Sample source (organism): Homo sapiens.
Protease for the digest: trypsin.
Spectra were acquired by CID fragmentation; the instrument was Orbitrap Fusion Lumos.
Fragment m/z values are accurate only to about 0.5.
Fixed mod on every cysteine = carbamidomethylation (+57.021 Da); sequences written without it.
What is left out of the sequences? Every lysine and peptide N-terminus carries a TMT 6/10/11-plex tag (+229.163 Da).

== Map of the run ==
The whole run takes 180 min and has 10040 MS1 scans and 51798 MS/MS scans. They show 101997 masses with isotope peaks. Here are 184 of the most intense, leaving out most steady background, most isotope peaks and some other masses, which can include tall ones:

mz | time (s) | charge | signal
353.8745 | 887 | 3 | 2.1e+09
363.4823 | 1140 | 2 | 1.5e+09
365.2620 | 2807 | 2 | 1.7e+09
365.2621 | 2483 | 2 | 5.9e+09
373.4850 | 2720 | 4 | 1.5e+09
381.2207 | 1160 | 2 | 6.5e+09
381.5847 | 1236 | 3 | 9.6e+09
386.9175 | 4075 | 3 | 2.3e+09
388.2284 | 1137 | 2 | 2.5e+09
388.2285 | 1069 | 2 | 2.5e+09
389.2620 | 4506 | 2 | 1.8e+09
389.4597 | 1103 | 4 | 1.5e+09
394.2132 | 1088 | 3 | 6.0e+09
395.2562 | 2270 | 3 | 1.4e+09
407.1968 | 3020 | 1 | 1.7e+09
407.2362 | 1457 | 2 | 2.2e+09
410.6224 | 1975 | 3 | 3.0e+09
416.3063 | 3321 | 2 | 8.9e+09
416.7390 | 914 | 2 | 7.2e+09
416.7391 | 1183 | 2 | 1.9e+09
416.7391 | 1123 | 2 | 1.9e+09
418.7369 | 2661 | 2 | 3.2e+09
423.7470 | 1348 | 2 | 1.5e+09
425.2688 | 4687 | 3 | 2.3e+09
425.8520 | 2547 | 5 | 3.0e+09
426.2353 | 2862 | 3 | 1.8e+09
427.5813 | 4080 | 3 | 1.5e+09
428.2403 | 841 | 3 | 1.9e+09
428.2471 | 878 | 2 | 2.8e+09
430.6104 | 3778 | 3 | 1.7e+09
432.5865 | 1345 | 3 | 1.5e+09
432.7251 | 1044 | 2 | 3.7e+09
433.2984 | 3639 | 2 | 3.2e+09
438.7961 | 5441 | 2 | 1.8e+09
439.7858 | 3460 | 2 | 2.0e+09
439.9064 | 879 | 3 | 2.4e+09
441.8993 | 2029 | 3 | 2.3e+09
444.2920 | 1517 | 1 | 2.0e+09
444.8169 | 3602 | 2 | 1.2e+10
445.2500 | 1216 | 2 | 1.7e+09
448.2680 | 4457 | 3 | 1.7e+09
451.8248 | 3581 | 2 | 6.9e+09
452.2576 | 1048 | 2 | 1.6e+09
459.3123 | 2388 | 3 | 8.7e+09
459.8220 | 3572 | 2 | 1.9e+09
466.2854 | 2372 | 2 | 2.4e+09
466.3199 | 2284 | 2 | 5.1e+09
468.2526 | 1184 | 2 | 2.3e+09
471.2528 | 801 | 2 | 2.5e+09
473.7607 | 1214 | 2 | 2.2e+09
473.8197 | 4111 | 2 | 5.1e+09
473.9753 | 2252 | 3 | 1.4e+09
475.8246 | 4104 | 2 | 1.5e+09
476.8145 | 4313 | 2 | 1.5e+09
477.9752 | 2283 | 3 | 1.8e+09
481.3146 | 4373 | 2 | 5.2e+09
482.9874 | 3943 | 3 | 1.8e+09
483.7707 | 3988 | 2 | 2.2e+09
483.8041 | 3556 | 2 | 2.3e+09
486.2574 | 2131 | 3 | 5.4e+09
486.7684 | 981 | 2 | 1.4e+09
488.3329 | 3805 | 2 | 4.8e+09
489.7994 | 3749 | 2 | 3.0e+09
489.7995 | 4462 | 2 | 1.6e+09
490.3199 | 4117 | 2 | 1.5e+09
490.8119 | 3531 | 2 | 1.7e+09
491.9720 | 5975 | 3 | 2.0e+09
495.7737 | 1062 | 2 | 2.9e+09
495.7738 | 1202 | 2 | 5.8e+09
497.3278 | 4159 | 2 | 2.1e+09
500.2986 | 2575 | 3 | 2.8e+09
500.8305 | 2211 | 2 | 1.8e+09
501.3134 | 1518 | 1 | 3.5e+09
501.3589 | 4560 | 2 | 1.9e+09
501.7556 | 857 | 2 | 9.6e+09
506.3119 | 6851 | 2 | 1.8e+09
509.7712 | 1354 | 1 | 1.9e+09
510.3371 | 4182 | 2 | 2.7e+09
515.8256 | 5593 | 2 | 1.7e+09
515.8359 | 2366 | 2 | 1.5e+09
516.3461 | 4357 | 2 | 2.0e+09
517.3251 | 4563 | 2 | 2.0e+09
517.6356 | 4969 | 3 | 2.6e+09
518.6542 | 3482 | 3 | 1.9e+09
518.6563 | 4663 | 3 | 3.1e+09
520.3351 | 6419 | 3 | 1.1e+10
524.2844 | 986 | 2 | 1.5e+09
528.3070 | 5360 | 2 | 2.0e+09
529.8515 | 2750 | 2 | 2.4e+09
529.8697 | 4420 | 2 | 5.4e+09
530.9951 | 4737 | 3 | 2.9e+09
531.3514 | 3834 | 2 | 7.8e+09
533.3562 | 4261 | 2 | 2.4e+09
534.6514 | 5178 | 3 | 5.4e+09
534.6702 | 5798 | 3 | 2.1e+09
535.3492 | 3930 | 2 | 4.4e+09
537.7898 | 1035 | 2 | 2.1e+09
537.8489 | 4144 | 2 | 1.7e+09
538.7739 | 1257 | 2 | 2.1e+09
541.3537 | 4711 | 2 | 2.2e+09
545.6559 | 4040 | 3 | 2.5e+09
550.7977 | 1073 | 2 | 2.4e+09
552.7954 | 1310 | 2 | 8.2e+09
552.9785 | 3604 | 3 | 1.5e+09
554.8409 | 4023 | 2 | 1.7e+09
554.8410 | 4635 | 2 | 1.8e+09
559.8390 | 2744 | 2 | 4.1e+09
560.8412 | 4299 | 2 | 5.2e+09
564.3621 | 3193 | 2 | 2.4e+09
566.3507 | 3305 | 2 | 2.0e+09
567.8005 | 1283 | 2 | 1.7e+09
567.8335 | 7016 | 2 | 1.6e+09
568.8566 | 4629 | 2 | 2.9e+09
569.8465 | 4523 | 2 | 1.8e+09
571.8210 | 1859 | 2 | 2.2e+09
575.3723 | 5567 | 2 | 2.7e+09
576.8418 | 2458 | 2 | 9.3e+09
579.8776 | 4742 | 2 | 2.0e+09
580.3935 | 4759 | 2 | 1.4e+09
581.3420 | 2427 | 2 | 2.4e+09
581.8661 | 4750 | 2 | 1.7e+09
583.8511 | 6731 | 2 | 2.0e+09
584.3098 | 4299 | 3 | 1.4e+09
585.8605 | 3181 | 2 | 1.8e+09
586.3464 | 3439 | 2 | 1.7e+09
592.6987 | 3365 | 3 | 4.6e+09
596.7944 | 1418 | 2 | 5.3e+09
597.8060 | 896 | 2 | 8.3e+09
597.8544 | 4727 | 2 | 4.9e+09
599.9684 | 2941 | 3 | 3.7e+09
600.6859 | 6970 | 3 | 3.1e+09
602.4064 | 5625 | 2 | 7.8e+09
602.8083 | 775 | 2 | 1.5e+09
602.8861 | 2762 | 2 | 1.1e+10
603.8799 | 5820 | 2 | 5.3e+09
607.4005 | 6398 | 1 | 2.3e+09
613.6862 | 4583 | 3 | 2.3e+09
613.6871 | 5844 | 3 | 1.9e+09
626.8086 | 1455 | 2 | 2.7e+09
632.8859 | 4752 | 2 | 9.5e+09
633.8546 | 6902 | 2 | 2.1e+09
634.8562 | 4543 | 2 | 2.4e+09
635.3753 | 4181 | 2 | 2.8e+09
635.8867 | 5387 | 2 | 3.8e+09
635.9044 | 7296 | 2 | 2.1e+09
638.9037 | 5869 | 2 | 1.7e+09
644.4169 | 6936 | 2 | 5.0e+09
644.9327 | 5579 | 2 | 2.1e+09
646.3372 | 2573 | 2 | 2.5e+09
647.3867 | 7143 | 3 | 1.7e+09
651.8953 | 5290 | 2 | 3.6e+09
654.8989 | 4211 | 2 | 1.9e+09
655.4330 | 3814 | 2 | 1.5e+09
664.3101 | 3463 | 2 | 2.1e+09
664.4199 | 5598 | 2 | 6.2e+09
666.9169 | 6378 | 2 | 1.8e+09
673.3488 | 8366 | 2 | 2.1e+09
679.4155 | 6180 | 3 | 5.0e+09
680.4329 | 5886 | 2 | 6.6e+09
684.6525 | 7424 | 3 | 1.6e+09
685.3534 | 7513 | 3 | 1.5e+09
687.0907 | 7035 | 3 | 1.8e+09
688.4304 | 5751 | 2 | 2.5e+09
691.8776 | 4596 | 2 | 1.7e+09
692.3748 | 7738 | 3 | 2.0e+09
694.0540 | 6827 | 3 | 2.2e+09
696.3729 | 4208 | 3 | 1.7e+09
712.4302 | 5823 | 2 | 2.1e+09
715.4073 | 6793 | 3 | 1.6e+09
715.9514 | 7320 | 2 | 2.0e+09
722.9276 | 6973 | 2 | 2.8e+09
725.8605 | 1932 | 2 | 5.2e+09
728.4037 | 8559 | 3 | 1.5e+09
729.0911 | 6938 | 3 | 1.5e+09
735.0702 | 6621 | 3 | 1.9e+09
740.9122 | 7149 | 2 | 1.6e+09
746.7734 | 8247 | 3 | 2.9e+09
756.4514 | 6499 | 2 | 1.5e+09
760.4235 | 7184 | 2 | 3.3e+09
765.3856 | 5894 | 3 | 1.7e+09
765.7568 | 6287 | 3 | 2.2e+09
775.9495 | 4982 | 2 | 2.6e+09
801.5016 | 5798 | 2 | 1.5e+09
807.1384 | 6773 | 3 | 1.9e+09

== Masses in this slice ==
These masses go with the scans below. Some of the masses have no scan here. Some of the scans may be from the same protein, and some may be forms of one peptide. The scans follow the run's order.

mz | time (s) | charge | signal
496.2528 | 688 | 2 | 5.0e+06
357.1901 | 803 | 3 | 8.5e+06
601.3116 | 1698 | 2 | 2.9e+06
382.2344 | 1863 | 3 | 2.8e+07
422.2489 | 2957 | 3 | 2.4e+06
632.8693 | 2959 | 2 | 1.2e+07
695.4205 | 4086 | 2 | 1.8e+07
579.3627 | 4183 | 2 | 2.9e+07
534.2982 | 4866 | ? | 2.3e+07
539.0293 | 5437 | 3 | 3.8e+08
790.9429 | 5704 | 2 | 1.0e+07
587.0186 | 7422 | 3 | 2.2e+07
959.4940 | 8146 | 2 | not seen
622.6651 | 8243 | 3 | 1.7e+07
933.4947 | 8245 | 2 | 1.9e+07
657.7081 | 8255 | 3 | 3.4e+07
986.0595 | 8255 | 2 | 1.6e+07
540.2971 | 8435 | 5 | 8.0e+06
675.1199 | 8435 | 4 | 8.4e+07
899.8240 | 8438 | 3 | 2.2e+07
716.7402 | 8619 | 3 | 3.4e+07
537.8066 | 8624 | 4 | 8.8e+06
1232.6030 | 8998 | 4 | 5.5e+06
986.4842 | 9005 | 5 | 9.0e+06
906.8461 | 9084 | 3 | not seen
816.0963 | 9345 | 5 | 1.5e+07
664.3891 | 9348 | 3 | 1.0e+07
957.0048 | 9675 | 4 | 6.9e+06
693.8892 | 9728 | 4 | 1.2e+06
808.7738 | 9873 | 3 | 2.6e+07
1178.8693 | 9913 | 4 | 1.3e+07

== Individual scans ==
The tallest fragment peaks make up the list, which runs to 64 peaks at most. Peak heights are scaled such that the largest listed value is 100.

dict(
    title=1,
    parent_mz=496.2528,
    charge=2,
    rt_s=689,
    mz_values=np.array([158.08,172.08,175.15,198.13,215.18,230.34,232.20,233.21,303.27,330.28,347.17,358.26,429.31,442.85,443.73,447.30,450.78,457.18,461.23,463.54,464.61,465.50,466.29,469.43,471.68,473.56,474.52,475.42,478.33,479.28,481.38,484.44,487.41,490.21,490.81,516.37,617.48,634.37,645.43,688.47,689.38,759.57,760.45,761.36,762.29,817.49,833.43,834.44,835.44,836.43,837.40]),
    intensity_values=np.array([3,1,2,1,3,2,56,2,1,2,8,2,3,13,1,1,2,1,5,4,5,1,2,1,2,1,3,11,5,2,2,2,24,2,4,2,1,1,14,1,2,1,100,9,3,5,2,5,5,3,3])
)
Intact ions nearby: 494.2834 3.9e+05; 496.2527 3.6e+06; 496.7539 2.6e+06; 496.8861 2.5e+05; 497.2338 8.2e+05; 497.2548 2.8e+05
Possible identities:
1. GAASEDGR | 99%
Source protein: Multiple PDZ domain protein (MPDZ, O75970)
Ions assigned: 158.08: y1-17, 175.15: y1, 215.18: y2-17, 232.20: y2, 347.17: y3, 429.31: b3, 487.41: precursor-18^2+, 516.37: b4, 645.43: b5, 760.45: b6, 761.36: b6 13C, 817.49: b7

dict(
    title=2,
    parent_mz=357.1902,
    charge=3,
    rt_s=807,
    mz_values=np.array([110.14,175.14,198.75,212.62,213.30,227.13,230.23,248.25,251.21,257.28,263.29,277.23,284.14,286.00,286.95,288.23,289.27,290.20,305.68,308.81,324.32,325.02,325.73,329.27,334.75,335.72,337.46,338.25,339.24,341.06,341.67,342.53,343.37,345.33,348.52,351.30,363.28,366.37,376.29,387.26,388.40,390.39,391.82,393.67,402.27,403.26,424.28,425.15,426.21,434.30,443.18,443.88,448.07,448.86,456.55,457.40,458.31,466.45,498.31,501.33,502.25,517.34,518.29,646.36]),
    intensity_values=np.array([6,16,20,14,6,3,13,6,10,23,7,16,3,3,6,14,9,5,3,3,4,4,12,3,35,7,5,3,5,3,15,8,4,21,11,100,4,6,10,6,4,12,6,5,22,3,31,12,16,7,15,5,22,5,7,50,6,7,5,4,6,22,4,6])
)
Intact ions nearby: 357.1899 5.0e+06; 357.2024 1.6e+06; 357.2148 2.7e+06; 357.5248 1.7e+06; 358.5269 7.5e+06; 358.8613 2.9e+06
Possible identities:
1. GHEDGGIR | 99%
Source protein: Butyrophilin subfamily 2 member A1 (BTN2A1, Q7KYR7)
Ions assigned: 110.14: immonium H, 175.14: y1, 212.62: b2^2+, 277.23: b3^2+, 288.23: y2, 325.73: b4-18^2+, 334.75: b4^2+, 345.33: y3, 351.30: precursor-18^3+, 363.28: b5^2+, 402.27: y4, 403.26: y4 13C, 424.28: b2, 425.15: b2 13C, 517.34: y5, 518.29: y5 13C, 646.36: y6

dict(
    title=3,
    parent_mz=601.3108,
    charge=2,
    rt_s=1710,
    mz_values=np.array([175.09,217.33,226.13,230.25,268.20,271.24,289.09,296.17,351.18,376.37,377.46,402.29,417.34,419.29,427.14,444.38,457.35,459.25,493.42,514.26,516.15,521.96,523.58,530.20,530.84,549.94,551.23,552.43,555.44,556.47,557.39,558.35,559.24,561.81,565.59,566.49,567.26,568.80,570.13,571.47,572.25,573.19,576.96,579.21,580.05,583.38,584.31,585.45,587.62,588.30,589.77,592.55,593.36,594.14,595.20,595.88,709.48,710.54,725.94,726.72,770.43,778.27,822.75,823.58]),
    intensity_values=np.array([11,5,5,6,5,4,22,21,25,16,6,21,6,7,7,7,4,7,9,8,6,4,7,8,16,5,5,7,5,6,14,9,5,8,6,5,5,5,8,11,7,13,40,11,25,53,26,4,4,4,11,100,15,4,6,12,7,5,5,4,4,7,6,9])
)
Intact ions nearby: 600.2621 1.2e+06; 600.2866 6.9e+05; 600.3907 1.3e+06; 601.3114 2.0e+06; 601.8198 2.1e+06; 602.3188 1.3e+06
Possible identities: not identified

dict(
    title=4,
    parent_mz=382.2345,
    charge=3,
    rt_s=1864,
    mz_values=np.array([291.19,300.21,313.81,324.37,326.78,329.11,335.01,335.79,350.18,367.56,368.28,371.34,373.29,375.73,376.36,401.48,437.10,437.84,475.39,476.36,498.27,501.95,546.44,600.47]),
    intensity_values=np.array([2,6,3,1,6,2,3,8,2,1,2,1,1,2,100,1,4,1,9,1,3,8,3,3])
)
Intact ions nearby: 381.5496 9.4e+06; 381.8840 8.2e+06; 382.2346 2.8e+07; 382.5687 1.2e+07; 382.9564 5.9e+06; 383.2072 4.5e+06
Possible identities: no reliable match

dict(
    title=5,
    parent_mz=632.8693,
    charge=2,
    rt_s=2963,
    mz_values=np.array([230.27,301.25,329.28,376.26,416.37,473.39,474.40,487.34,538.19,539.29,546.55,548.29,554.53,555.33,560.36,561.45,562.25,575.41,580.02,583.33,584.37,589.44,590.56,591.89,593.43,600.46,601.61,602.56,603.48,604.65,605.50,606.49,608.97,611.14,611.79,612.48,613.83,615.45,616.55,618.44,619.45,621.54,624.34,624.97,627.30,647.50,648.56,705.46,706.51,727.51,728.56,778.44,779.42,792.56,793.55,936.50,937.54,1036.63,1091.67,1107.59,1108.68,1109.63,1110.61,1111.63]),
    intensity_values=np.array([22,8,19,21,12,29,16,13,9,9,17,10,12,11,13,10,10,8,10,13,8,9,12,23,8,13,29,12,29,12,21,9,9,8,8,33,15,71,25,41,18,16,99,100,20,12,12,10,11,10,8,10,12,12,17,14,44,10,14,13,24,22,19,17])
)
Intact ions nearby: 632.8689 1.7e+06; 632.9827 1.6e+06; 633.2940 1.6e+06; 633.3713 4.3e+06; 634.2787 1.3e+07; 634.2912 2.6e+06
Possible identities:
1. VSAMSSPK | 99%
Source protein: Mediator of RNA polymerase II transcription subunit 24 (MED24, O75448)
Ions assigned: 301.25: a1, 329.28: b1, 376.26: y1, 416.37: b2, 473.39: y2, 487.34: b3, 560.36: y3, 600.46: b4-18, 618.44: b4, 619.45: b4 13C, 624.34: precursor-18^2+, 647.50: y4, 705.46: b5, 778.44: y5, 792.56: b6, 936.50: y7

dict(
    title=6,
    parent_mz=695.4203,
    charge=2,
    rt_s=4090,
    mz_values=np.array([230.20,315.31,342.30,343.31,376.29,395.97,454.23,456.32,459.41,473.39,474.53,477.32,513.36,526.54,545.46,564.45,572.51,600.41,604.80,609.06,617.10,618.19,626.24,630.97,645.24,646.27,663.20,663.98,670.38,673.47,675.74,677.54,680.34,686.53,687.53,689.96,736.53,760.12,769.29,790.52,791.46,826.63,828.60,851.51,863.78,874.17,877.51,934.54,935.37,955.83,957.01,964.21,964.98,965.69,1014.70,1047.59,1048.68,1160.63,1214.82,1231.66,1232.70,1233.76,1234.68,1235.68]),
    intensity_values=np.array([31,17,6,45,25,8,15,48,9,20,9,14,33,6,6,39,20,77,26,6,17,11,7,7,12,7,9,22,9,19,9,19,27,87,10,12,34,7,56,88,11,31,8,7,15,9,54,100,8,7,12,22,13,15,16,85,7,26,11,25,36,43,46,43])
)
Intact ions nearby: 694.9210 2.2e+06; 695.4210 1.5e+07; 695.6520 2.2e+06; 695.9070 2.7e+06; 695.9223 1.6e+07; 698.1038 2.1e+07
Possible identities:
1. LLGSPESTK | 99%
Source protein: Man(5)GlcNAc(2)-PP-dolichol translocation protein RFT1 (RFT1, Q96AA3)
Ions assigned: 315.31: a1, 343.31: b1, 376.29: y1, 395.97: y5^2+, 456.32: b2, 477.32: y2, 513.36: b3, 564.45: y3, 600.41: b4, 686.53: precursor-18^2+, 790.52: y5, 791.46: y5 13C, 826.63: b6, 877.51: y6, 934.54: y7, 935.37: y7 13C, 1014.70: b8, 1047.59: y8, 1048.68: y8 13C

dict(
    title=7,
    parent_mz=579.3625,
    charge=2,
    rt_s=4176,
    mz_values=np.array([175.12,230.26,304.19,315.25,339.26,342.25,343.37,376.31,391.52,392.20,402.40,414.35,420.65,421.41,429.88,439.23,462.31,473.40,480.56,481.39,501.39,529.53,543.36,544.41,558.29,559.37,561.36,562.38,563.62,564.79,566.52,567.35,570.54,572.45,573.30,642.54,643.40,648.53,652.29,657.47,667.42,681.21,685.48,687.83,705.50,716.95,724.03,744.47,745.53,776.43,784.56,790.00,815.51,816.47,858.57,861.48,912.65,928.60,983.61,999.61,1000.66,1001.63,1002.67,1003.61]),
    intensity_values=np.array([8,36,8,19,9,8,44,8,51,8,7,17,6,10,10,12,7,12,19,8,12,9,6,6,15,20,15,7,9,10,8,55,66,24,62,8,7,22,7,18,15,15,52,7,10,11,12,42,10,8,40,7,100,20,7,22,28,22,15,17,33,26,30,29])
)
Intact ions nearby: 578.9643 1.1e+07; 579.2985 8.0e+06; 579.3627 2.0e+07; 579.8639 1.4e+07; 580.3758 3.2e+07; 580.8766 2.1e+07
Possible identities:
1. IASAIVQAR | 99%
Source protein: 12S rRNA N(4)-cytidine methyltransferase METTL15 (METTL15, A6NJ78)
Ions assigned: 175.12: y1, 315.25: a1, 343.37: b1, 414.35: b2, 473.40: a3 or y4, 501.39: b3, 544.41: a4, 570.54: precursor-18^2+, 572.45: b4, 657.47: y6, 667.42: b5-18, 685.48: b5, 744.47: y7, 745.53: y7 13C, 784.56: b6, 815.51: y8, 816.47: y8 13C, 912.65: b7, 983.61: b8

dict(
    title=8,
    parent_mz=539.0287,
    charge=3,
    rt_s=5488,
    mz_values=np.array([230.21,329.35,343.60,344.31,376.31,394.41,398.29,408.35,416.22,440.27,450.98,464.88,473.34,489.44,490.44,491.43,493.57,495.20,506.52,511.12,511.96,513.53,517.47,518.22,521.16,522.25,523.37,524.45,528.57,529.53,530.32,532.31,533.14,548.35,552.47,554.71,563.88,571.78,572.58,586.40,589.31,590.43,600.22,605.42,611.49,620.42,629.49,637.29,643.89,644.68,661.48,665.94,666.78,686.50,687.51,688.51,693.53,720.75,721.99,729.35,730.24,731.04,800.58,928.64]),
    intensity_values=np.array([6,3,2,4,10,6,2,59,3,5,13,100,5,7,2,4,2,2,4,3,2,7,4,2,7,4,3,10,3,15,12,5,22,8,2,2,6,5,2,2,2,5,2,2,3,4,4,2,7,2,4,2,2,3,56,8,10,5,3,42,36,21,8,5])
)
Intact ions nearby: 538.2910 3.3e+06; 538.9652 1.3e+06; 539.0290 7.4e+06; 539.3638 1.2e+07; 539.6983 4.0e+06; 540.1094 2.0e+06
Possible identities:
1. VKELPTLK | 99%
Source protein: Phosphatidylinositol 5-phosphate 4-kinase type-2 gamma (PIP4K2C, Q8TBX8)
Ions assigned: 329.35: b1, 376.31: y1, 408.35: b3^2+, 464.88: b4^2+, 489.44: y2, 490.44: y2 13C, 533.14: precursor-18^3+, 563.88: b6^2+, 590.43: y3, 620.42: b7^2+, 686.50: b2, 687.51: y4, 688.51: y4 13C, 800.58: y5, 928.64: b4

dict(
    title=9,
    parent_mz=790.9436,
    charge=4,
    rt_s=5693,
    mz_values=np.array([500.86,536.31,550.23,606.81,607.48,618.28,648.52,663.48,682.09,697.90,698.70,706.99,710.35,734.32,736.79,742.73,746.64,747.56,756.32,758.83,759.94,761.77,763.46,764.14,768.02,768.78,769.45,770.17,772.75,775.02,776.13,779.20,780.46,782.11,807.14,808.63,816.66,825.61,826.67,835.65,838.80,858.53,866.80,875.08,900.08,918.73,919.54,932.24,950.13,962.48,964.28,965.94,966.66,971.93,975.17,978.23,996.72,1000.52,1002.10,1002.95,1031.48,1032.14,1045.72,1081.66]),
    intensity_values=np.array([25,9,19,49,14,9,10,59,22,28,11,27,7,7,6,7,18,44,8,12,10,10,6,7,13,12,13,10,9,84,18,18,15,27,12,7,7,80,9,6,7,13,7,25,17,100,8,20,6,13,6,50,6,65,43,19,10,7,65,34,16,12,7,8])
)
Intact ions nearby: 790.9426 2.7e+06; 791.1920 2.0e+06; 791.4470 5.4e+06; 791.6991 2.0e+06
Possible identities: no reliable match

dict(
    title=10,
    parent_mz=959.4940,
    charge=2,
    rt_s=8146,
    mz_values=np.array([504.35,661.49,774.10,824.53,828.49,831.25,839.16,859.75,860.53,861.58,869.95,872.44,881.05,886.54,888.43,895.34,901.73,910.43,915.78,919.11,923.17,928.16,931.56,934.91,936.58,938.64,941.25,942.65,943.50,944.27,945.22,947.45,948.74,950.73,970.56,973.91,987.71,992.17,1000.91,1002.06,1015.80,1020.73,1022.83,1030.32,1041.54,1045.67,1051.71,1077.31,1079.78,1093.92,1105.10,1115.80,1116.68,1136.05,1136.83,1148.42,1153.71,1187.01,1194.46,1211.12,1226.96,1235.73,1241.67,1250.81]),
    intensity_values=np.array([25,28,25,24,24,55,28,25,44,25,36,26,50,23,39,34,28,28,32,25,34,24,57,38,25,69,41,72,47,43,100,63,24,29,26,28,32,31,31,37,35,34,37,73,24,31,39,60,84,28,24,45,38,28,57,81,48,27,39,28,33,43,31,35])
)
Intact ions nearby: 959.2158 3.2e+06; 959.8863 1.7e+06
Possible identities: none found

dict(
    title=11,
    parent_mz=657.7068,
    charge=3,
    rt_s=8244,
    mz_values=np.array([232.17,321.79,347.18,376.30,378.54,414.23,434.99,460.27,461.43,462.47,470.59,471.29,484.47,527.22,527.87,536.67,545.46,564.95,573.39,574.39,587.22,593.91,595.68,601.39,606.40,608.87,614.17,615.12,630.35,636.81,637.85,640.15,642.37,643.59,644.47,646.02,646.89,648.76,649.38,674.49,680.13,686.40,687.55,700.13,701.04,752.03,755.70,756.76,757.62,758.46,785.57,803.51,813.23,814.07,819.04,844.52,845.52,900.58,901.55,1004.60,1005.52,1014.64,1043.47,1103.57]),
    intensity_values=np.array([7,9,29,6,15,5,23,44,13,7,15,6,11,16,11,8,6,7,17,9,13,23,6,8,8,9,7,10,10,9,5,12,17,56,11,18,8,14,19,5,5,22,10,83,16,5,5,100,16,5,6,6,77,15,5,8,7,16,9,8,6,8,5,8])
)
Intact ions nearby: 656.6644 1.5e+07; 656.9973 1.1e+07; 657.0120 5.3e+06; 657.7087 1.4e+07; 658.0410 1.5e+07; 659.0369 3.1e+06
Possible identities:
1. ALPGMGTTIDVILIN[Deamidated]GR | 90%
Source protein: Eukaryotic translation initiation factor 5B (EIF5B, O60841)
Ions assigned: 232.17: y2, 347.18: y3, 414.23: b2, 460.27: y4, 461.43: y4 13C, 573.39: y5, 574.39: y5 13C, 593.91: b10^2+, 636.81: y12^2+, 643.59: b11^2+, 686.40: y6, 687.55: y6 13C, 700.13: b12^2+, 756.76: b13^2+, 785.57: y7, 813.23: b14^2+, 900.58: y8, 901.55: y8 13C

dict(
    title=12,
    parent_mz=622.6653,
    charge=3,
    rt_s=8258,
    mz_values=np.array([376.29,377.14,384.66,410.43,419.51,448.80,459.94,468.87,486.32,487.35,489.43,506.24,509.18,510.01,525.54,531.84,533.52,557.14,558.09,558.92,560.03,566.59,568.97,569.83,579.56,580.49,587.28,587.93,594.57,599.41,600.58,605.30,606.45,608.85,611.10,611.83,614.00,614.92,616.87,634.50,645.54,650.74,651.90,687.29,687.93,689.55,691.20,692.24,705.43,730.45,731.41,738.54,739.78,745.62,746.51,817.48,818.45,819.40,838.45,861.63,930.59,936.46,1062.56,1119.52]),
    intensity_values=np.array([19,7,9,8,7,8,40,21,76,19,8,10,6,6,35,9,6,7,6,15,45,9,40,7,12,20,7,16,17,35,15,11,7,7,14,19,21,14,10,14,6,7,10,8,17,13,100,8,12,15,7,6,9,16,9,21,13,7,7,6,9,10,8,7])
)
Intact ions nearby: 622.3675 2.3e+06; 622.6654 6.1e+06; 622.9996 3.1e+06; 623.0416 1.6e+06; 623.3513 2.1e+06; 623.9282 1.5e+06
Possible identities:
1. TCNMTVLSMLPTLR | 99%
Source protein: Peroxisomal biogenesis factor 3 (PEX3, P56589)
Ions assigned: 486.32: y4, 487.35: y4 13C, 525.54: b7^2+, 560.03: b8-18^2+, 568.97: b8^2+, 587.28: b3-18, 599.41: y5, 600.58: y5 13C, 605.30: b3, 616.87: precursor-18^3+, 634.50: b9^2+, 691.20: b10^2+, 730.45: y6, 731.41: y6 13C, 739.78: b11^2+, 817.48: y7, 818.45: y7 13C, 930.59: y8, 936.46: b6, 1119.52: b8-17

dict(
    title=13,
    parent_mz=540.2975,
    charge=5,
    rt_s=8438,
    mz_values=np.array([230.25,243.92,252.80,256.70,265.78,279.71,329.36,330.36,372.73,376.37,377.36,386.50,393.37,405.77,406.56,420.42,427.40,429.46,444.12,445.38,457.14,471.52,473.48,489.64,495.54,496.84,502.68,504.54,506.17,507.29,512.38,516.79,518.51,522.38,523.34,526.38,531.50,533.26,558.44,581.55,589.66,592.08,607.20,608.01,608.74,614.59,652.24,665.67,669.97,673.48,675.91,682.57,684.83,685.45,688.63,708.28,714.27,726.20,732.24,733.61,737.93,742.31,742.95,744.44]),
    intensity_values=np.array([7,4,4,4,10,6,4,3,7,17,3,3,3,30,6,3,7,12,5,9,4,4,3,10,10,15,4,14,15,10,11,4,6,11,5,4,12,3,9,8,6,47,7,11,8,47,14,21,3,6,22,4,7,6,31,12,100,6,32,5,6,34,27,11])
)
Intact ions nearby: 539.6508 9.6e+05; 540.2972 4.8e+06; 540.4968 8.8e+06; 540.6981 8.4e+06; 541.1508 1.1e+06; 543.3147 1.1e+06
Possible identities:
1. QSIDALKDWFRDEMQK | 99%
Source protein: Eukaryotic translation initiation factor 5B (EIF5B, O60841)
Ions assigned: 376.37: y1, 377.36: y1 13C, 445.38: b2, 495.54: y9^3+, 504.54: y2, 558.44: b3, 592.08: y7^2+, 608.01: b7^2+, 614.59: y10^3+, 652.24: y11^3+, 665.67: b8^2+, 673.48: b4, 675.91: y12^3+ or y8-18^2+, 688.63: b13^3+, 714.27: y13^3+, 732.24: b14^3+, 742.31: y9^2+, 744.44: b5

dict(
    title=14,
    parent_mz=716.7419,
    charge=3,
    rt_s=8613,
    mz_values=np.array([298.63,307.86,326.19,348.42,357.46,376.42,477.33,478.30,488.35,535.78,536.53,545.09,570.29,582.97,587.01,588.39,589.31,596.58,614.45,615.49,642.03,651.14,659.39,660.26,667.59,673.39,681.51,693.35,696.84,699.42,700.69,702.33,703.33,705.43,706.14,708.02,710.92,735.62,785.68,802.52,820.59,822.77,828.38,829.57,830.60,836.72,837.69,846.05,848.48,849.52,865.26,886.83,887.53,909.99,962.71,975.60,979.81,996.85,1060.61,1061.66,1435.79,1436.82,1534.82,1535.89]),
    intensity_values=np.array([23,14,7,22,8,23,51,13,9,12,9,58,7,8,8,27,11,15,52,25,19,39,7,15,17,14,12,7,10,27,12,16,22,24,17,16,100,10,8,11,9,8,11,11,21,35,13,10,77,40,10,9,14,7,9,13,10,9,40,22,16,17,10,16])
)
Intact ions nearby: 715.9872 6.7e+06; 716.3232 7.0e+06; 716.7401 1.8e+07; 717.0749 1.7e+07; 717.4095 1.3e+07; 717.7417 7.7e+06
Possible identities:
1. TIFGSIPDIFDVHTK | 99%
Source protein: Protein ECT2 (ECT2, Q9H8V3)
Ions assigned: 307.86: y3^2+, 357.46: y4^2+, 376.42: y1, 477.33: y2, 478.30: y2 13C, 488.35: y6^2+, 535.78: y7-18^2+, 545.09: y7^2+, 614.45: y3, 615.49: y3 13C, 642.03: y9-18^2+, 651.14: y9^2+, 710.92: precursor-18^3+, 828.38: y5, 830.60: b6-18, 836.72: b13^2+, 848.48: b6, 849.52: b6 13C, 909.99: y14^2+, 975.60: y6, 1060.61: b8, 1061.66: b8 13C, 1435.79: b11, 1436.82: b11 13C, 1534.82: b12

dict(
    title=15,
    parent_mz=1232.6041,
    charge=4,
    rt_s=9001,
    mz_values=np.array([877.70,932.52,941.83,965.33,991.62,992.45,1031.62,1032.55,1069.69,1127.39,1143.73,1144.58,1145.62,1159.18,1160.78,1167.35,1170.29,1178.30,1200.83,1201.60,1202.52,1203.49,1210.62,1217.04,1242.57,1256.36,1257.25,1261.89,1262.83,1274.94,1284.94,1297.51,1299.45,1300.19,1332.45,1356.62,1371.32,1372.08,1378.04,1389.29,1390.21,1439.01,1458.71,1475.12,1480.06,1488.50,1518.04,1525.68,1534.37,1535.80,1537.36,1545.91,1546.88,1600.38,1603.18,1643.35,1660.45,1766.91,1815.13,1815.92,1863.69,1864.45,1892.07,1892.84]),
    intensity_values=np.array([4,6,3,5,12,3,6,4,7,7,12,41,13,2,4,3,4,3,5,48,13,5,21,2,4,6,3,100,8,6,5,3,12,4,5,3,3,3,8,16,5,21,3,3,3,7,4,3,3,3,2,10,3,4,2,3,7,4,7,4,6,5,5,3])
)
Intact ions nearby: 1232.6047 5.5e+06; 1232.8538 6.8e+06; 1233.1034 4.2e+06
Possible identities:
1. EESLEDVLGPPPDNDDVVNDFDIEDEVVEVENREENLLK via the M+1 peak | 90%
Source protein: Ubiquitin-like domain-containing CTD phosphatase 1 (UBLCP1, Q8WVY7)
Ions assigned: 932.52: b6, 1031.62: b7, 1032.55: b7 13C, 1143.73: y17^2+, 1144.58: b8, 1145.62: b8 13C, 1201.60: b9, 1202.52: b9 13C, 1210.62: y29^3+, 1261.89: y31^3+, 1274.94: y19^2+, 1299.45: y32^3+, 1378.04: b23^2+, 1389.29: y21^2+, 1439.01: y22^2+, 1488.50: y23^2+, 1545.91: y24^2+, 1660.45: y26^2+, 1815.13: y29^2+, 1863.69: y30^2+, 1892.07: y31^2+

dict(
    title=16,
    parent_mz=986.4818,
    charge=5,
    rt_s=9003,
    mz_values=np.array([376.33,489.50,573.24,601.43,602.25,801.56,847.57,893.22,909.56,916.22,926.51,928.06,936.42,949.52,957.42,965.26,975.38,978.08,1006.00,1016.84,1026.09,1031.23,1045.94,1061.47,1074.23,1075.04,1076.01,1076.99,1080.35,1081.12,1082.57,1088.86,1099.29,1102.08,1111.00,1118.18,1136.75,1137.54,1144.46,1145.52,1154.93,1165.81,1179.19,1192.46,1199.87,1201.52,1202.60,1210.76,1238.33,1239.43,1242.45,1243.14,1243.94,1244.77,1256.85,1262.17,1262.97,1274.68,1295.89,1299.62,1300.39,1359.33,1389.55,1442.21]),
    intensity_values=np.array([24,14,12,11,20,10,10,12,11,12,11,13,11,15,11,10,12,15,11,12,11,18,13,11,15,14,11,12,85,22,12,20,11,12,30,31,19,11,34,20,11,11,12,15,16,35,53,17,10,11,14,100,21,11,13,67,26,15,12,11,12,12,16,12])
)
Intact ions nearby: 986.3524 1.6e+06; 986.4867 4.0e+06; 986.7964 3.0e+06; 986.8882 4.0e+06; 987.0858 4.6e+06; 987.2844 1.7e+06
Possible identities:
1. EESLEDVLGPPPDNDDVVNDFDIEDEVVEVENREENLLK via the M+2 peak | 25%
2. EESLEDVLGPPPDNDDVVNDFDIEDEVVEVENREEN[Deamidated]LLK via the M+1 peak | 25%
3. EESLEDVLGPPPDNDDVVN[Deamidated]DFDIEDEVVEVENREENLLK via the M+1 peak | 15%
4. EESLEDVLGPPPDN[Deamidated]DDVVNDFDIEDEVVEVENREENLLK via the M+1 peak | 15%
Source protein: Ubiquitin-like domain-containing CTD phosphatase 1 (UBLCP1, Q8WVY7)
Ions assigned, assuming the first: 376.33: y1, 602.25: y3, 801.56: y11^2+, 926.51: y21^3+, 957.42: y6-17, 1031.23: b7 or y24^3+, 1144.46: b8, 1145.52: b8 13C, 1201.52: b9, 1274.68: y19^2+, 1389.55: y21^2+, 1442.21: b24^2+

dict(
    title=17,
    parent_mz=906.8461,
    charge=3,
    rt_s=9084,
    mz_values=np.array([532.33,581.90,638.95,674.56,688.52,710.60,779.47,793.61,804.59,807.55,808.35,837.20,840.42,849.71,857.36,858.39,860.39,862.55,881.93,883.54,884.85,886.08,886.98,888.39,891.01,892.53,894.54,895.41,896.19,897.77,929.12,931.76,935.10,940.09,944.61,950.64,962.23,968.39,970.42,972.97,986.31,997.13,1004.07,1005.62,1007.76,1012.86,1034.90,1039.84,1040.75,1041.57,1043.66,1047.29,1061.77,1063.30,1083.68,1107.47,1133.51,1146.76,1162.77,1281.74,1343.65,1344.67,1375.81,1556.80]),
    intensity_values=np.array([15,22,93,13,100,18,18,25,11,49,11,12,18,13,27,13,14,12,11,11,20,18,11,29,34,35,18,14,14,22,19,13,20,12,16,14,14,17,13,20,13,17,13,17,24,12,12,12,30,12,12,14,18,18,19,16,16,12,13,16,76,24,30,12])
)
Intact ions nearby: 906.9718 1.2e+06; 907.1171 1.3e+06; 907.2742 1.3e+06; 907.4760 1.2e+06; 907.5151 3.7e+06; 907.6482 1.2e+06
Possible identities:
1. FKESLVNVPLQLIESVECR | 99%
Source protein: Phosphatidylinositol-3,5-bisphosphate 3-phosphatase MTMR3 (MTMR3, Q13615)
Ions assigned: 532.33: b5^2+, 581.90: b6^2+, 638.95: b7^2+, 688.52: b8^2+, 793.61: b10^2+, 857.36: b11^2+, 884.85: y15^2+, 892.53: y7, 950.64: b4, 1005.62: y8, 1133.51: y9, 1162.77: b6, 1343.65: y11, 1344.67: y11 13C, 1375.81: b8, 1556.80: y13

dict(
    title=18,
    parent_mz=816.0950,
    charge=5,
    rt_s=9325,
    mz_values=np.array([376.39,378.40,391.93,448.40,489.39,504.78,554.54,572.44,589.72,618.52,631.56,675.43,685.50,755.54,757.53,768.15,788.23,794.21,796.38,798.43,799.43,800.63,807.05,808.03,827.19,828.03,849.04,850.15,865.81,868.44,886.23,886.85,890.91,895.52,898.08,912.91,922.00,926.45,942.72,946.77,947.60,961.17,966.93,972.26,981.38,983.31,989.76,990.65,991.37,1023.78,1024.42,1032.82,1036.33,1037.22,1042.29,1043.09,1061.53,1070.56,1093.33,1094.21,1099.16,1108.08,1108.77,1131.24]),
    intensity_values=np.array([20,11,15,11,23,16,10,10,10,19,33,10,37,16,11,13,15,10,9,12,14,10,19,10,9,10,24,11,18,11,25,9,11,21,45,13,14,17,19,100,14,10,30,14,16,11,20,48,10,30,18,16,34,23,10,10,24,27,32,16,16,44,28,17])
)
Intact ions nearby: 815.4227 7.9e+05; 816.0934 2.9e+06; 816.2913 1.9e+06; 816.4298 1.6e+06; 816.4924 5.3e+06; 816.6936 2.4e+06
Possible identities:
1. TLAGLPLLVAYKEDEIPVLKDELIHELK | 99%
Source protein: Eukaryotic translation initiation factor 5B (EIF5B, O60841)
Ions assigned: 376.39: y1, 489.39: y2, 572.44: b4, 618.52: y3, 685.50: b5, 755.54: y4, 898.08: y11^2+, 946.77: y12^2+, 966.93: y18^3+, 972.26: b14^2+, 990.65: y19^3+ or b8-18, 1023.78: y20^3+, 1093.33: b16^2+, 1108.08: b24^3+

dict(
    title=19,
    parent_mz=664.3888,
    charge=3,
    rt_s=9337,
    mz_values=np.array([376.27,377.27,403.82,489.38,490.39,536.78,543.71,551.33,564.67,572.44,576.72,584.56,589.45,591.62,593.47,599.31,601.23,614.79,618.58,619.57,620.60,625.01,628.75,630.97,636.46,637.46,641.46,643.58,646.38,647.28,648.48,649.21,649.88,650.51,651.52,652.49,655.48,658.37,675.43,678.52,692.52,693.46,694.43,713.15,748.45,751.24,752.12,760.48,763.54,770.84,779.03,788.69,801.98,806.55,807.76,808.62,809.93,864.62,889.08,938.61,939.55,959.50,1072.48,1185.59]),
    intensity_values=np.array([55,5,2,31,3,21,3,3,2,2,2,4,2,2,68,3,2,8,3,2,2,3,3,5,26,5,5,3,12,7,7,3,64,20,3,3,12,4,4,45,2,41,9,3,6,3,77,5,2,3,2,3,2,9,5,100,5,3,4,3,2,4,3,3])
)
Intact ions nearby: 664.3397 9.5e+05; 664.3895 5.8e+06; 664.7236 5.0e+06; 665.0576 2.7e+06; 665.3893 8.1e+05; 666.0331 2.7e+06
Possible identities:
1. NESNLGDLLLGFLK | 99%
Source protein: Poly(A) RNA polymerase GLD2 (TENT2, Q6PIY7)
Ions assigned: 376.27: y1, 377.27: y1 13C, 489.38: y2, 490.39: y2 13C, 536.78: b8^2+, 593.47: b9^2+, 636.46: y3, 637.46: y3 13C, 646.38: a4, 649.88: b10^2+, 675.43: y4-18, 678.52: b11^2+, 693.46: y4, 694.43: y4 13C, 752.12: b12^2+, 806.55: y5, 808.62: b13^2+, 959.50: b7, 1072.48: b8, 1185.59: b9

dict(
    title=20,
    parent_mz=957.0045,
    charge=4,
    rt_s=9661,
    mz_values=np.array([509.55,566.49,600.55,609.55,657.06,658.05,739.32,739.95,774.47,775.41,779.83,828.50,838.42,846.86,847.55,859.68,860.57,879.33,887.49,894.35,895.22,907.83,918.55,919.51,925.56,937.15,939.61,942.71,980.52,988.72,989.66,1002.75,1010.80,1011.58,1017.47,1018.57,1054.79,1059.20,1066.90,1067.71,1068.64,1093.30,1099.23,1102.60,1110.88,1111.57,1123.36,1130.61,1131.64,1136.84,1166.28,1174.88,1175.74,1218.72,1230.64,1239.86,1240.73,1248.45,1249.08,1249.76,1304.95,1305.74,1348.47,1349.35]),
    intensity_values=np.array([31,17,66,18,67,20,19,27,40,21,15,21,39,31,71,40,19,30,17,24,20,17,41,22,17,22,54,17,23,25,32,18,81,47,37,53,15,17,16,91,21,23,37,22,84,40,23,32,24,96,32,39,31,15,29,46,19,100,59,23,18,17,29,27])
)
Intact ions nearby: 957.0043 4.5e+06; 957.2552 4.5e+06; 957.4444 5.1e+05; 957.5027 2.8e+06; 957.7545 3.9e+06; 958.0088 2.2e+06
Possible identities:
1. SITNDSAVLSLFQSINGMHPQLLELLNQLDER | 99%
Source protein: Hepatocyte growth factor-regulated tyrosine kinase substrate (HGS, O14964)
Ions assigned: 774.47: y6, 775.41: y6 13C, 847.55: b6, 859.68: y14^2+, 887.49: y7, 918.55: b7, 919.51: b7 13C, 937.15: y24^3+, 1010.80: y17^2+, 1017.47: b8, 1054.79: b18^2+, 1099.23: y29^3+, 1110.88: y19^2+, 1123.36: b19^2+, 1130.61: b9, 1131.64: b9 13C, 1174.88: y20^2+, 1248.45: y21^2+, 1304.95: y22^2+, 1348.47: y23^2+

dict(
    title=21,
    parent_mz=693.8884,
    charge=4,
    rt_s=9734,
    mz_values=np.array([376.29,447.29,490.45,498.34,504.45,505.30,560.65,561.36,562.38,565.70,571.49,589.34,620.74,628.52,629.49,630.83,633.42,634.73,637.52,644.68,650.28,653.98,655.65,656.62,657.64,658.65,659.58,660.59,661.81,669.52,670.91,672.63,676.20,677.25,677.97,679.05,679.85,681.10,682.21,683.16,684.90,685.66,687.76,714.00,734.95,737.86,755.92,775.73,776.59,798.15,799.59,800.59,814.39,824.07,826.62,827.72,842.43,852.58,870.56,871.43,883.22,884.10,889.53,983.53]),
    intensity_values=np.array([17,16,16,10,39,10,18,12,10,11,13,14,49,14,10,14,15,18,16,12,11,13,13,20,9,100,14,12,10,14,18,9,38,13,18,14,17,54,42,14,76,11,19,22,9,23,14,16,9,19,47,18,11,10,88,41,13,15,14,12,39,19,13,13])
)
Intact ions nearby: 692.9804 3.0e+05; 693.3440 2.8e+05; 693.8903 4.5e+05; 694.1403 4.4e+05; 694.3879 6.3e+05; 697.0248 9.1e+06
Possible identities: no reliable match

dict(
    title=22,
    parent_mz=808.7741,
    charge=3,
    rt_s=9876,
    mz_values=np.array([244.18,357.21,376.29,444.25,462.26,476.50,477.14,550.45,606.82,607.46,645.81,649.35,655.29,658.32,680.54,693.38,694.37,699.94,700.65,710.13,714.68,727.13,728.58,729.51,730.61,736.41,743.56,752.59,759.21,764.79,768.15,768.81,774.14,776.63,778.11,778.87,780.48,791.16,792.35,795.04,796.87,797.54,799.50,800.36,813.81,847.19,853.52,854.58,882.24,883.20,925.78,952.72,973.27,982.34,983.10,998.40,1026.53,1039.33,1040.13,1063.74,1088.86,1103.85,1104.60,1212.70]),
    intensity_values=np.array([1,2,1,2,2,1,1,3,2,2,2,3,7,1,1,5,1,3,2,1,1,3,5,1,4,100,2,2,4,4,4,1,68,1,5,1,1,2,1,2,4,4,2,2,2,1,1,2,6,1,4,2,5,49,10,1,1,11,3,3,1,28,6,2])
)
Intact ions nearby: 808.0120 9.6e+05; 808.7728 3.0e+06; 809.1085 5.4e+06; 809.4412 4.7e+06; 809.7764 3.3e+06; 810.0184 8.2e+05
Possible identities:
1. AADPLVGVFLWGVAHSINELS | 99%
Source protein: Phosphatidylinositol 5-phosphate 4-kinase type-2 gamma (PIP4K2C, Q8TBX8)
Ions assigned: 699.94: b11^2+, 736.41: y13^2+ or b19^3+, 882.24: b15^2+, 925.78: b16^2+, 982.34: b17^2+, 1039.33: b18^2+, 1103.85: b19^2+

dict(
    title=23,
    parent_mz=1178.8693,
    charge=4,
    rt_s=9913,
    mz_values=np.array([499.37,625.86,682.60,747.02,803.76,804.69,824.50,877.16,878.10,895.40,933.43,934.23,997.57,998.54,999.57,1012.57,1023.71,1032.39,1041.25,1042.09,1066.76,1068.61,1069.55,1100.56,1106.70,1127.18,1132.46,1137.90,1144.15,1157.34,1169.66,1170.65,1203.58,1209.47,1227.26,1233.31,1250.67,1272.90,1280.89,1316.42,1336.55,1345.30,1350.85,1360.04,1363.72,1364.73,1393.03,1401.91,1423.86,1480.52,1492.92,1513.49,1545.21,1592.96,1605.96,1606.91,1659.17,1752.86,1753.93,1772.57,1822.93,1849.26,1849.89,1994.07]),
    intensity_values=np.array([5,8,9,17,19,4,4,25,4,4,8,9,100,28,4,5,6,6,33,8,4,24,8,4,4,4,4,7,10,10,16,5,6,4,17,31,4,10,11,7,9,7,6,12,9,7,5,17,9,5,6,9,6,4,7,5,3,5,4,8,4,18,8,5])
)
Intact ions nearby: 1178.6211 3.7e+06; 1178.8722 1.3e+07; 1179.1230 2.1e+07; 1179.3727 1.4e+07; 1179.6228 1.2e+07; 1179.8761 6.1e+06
Possible identities:
1. EQPYYLNLIELFLQSSYQTEIGQ[Deamidated]TLDLLTAPQGNVDLVR | 50%
2. EQPYYLNLIELFLQSSYQTEIGQTLDLLTAPQGNVDLVR via the M+1 peak | 10%
3. EQPYYLNLIELFLQSSYQ[Deamidated]TEIGQTLDLLTAPQGNVDLVR | 10%
Source protein: Farnesyl pyrophosphate synthase (FDPS, P14324), if the peptide is right
Ions assigned, assuming the first: 499.37: y9^2+, 625.86: b8^2+, 682.60: b9^2+, 747.02: b10^2+ or y14-18^2+, 803.76: b11^2+ or y15-18^2+, 877.16: b12^2+, 997.57: y9, 998.54: y9 13C, 1012.57: y19^2+, 1041.25: b15^2+, 1068.61: y10, 1069.55: y10 13C, 1169.66: y11, 1170.65: y11 13C, 1250.67: b8, 1280.89: b19^2+, 1345.30: b20^2+, 1360.04: y25^2+, 1363.72: b9, 1364.73: b9 13C, 1401.91: b21^2+, 1592.96: b25-18^2+, 1752.86: b12, 1753.93: b12 13C, 1772.57: b28^2+, 1822.93: b29^2+, 1994.07: b14

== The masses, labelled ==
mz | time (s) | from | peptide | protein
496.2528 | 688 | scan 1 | GAASEDGR | MPDZ
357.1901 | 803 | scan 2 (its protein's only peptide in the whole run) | GHEDGGIR | BTN2A1 (rests on one peptide)
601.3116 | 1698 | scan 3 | not assigned | -
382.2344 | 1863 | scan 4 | not assigned | -
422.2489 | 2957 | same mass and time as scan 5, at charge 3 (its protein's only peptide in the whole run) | VSAMSSPK | MED24 (rests on one peptide)
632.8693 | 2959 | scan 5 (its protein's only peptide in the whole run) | VSAMSSPK | MED24 (rests on one peptide)
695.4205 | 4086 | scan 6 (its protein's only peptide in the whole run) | LLGSPESTK | RFT1 (rests on one peptide)
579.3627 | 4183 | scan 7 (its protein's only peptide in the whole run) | IASAIVQAR | METTL15 (rests on one peptide)
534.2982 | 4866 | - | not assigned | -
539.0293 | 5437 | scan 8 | VKELPTLK | PIP4K2C
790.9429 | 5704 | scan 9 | not assigned | -
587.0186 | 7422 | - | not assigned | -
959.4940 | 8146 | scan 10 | not assigned | -
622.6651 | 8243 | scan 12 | TCNMTVLSMLPTLR | PEX3
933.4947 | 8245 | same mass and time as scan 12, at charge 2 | TCNMTVLSMLPTLR | PEX3
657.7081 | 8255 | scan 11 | ALPGMGTTIDVILIN[Deamidated]GR | EIF5B
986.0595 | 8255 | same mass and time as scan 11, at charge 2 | ALPGMGTTIDVILIN[Deamidated]GR | EIF5B
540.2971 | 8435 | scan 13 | QSIDALKDWFRDEMQK | EIF5B
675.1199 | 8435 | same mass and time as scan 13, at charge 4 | QSIDALKDWFRDEMQK | EIF5B
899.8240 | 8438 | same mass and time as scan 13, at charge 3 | QSIDALKDWFRDEMQK | EIF5B
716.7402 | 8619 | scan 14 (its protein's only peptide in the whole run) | TIFGSIPDIFDVHTK | ECT2 (rests on one peptide)
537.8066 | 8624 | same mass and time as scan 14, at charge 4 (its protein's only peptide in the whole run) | TIFGSIPDIFDVHTK | ECT2 (rests on one peptide)
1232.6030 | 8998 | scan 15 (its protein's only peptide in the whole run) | EESLEDVLGPPPDNDDVVNDFDIEDEVVEVENREENLLK via the M+1 peak | UBLCP1 (rests on one peptide)
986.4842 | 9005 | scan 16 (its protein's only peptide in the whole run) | EESLEDVLGPPPDNDDVVNDFDIEDEVVEVENREENLLK via the M+2 peak (uncertain) | UBLCP1 (rests on one peptide)
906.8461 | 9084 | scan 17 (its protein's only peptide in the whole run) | FKESLVNVPLQLIESVECR | MTMR3 (rests on one peptide)
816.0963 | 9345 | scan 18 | TLAGLPLLVAYKEDEIPVLKDELIHELK | EIF5B
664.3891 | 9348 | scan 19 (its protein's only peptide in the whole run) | NESNLGDLLLGFLK | TENT2 (rests on one peptide)
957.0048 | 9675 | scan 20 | SITNDSAVLSLFQSINGMHPQLLELLNQLDER | HGS
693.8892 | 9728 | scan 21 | not assigned | -
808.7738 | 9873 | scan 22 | AADPLVGVFLWGVAHSINELS | PIP4K2C
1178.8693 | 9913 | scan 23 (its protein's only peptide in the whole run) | EQPYYLNLIELFLQSSYQTEIGQ[Deamidated]TLDLLTAPQGNVDLVR (uncertain) | FDPS, if the peptide is right (rests on one peptide)

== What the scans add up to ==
- Scans 8 and 22: 2 peptides of Phosphatidylinositol 5-phosphate 4-kinase type-2 gamma (PIP4K2C, Q8TBX8). These scans cover residues 43-63 and 234-241 of its 421 residues.
- Scans 11, 13 and 18: 3 peptides of Eukaryotic translation initiation factor 5B (EIF5B, O60841). These scans cover residues 865-881, 941-968 and 1189-1204 of its 1220 residues.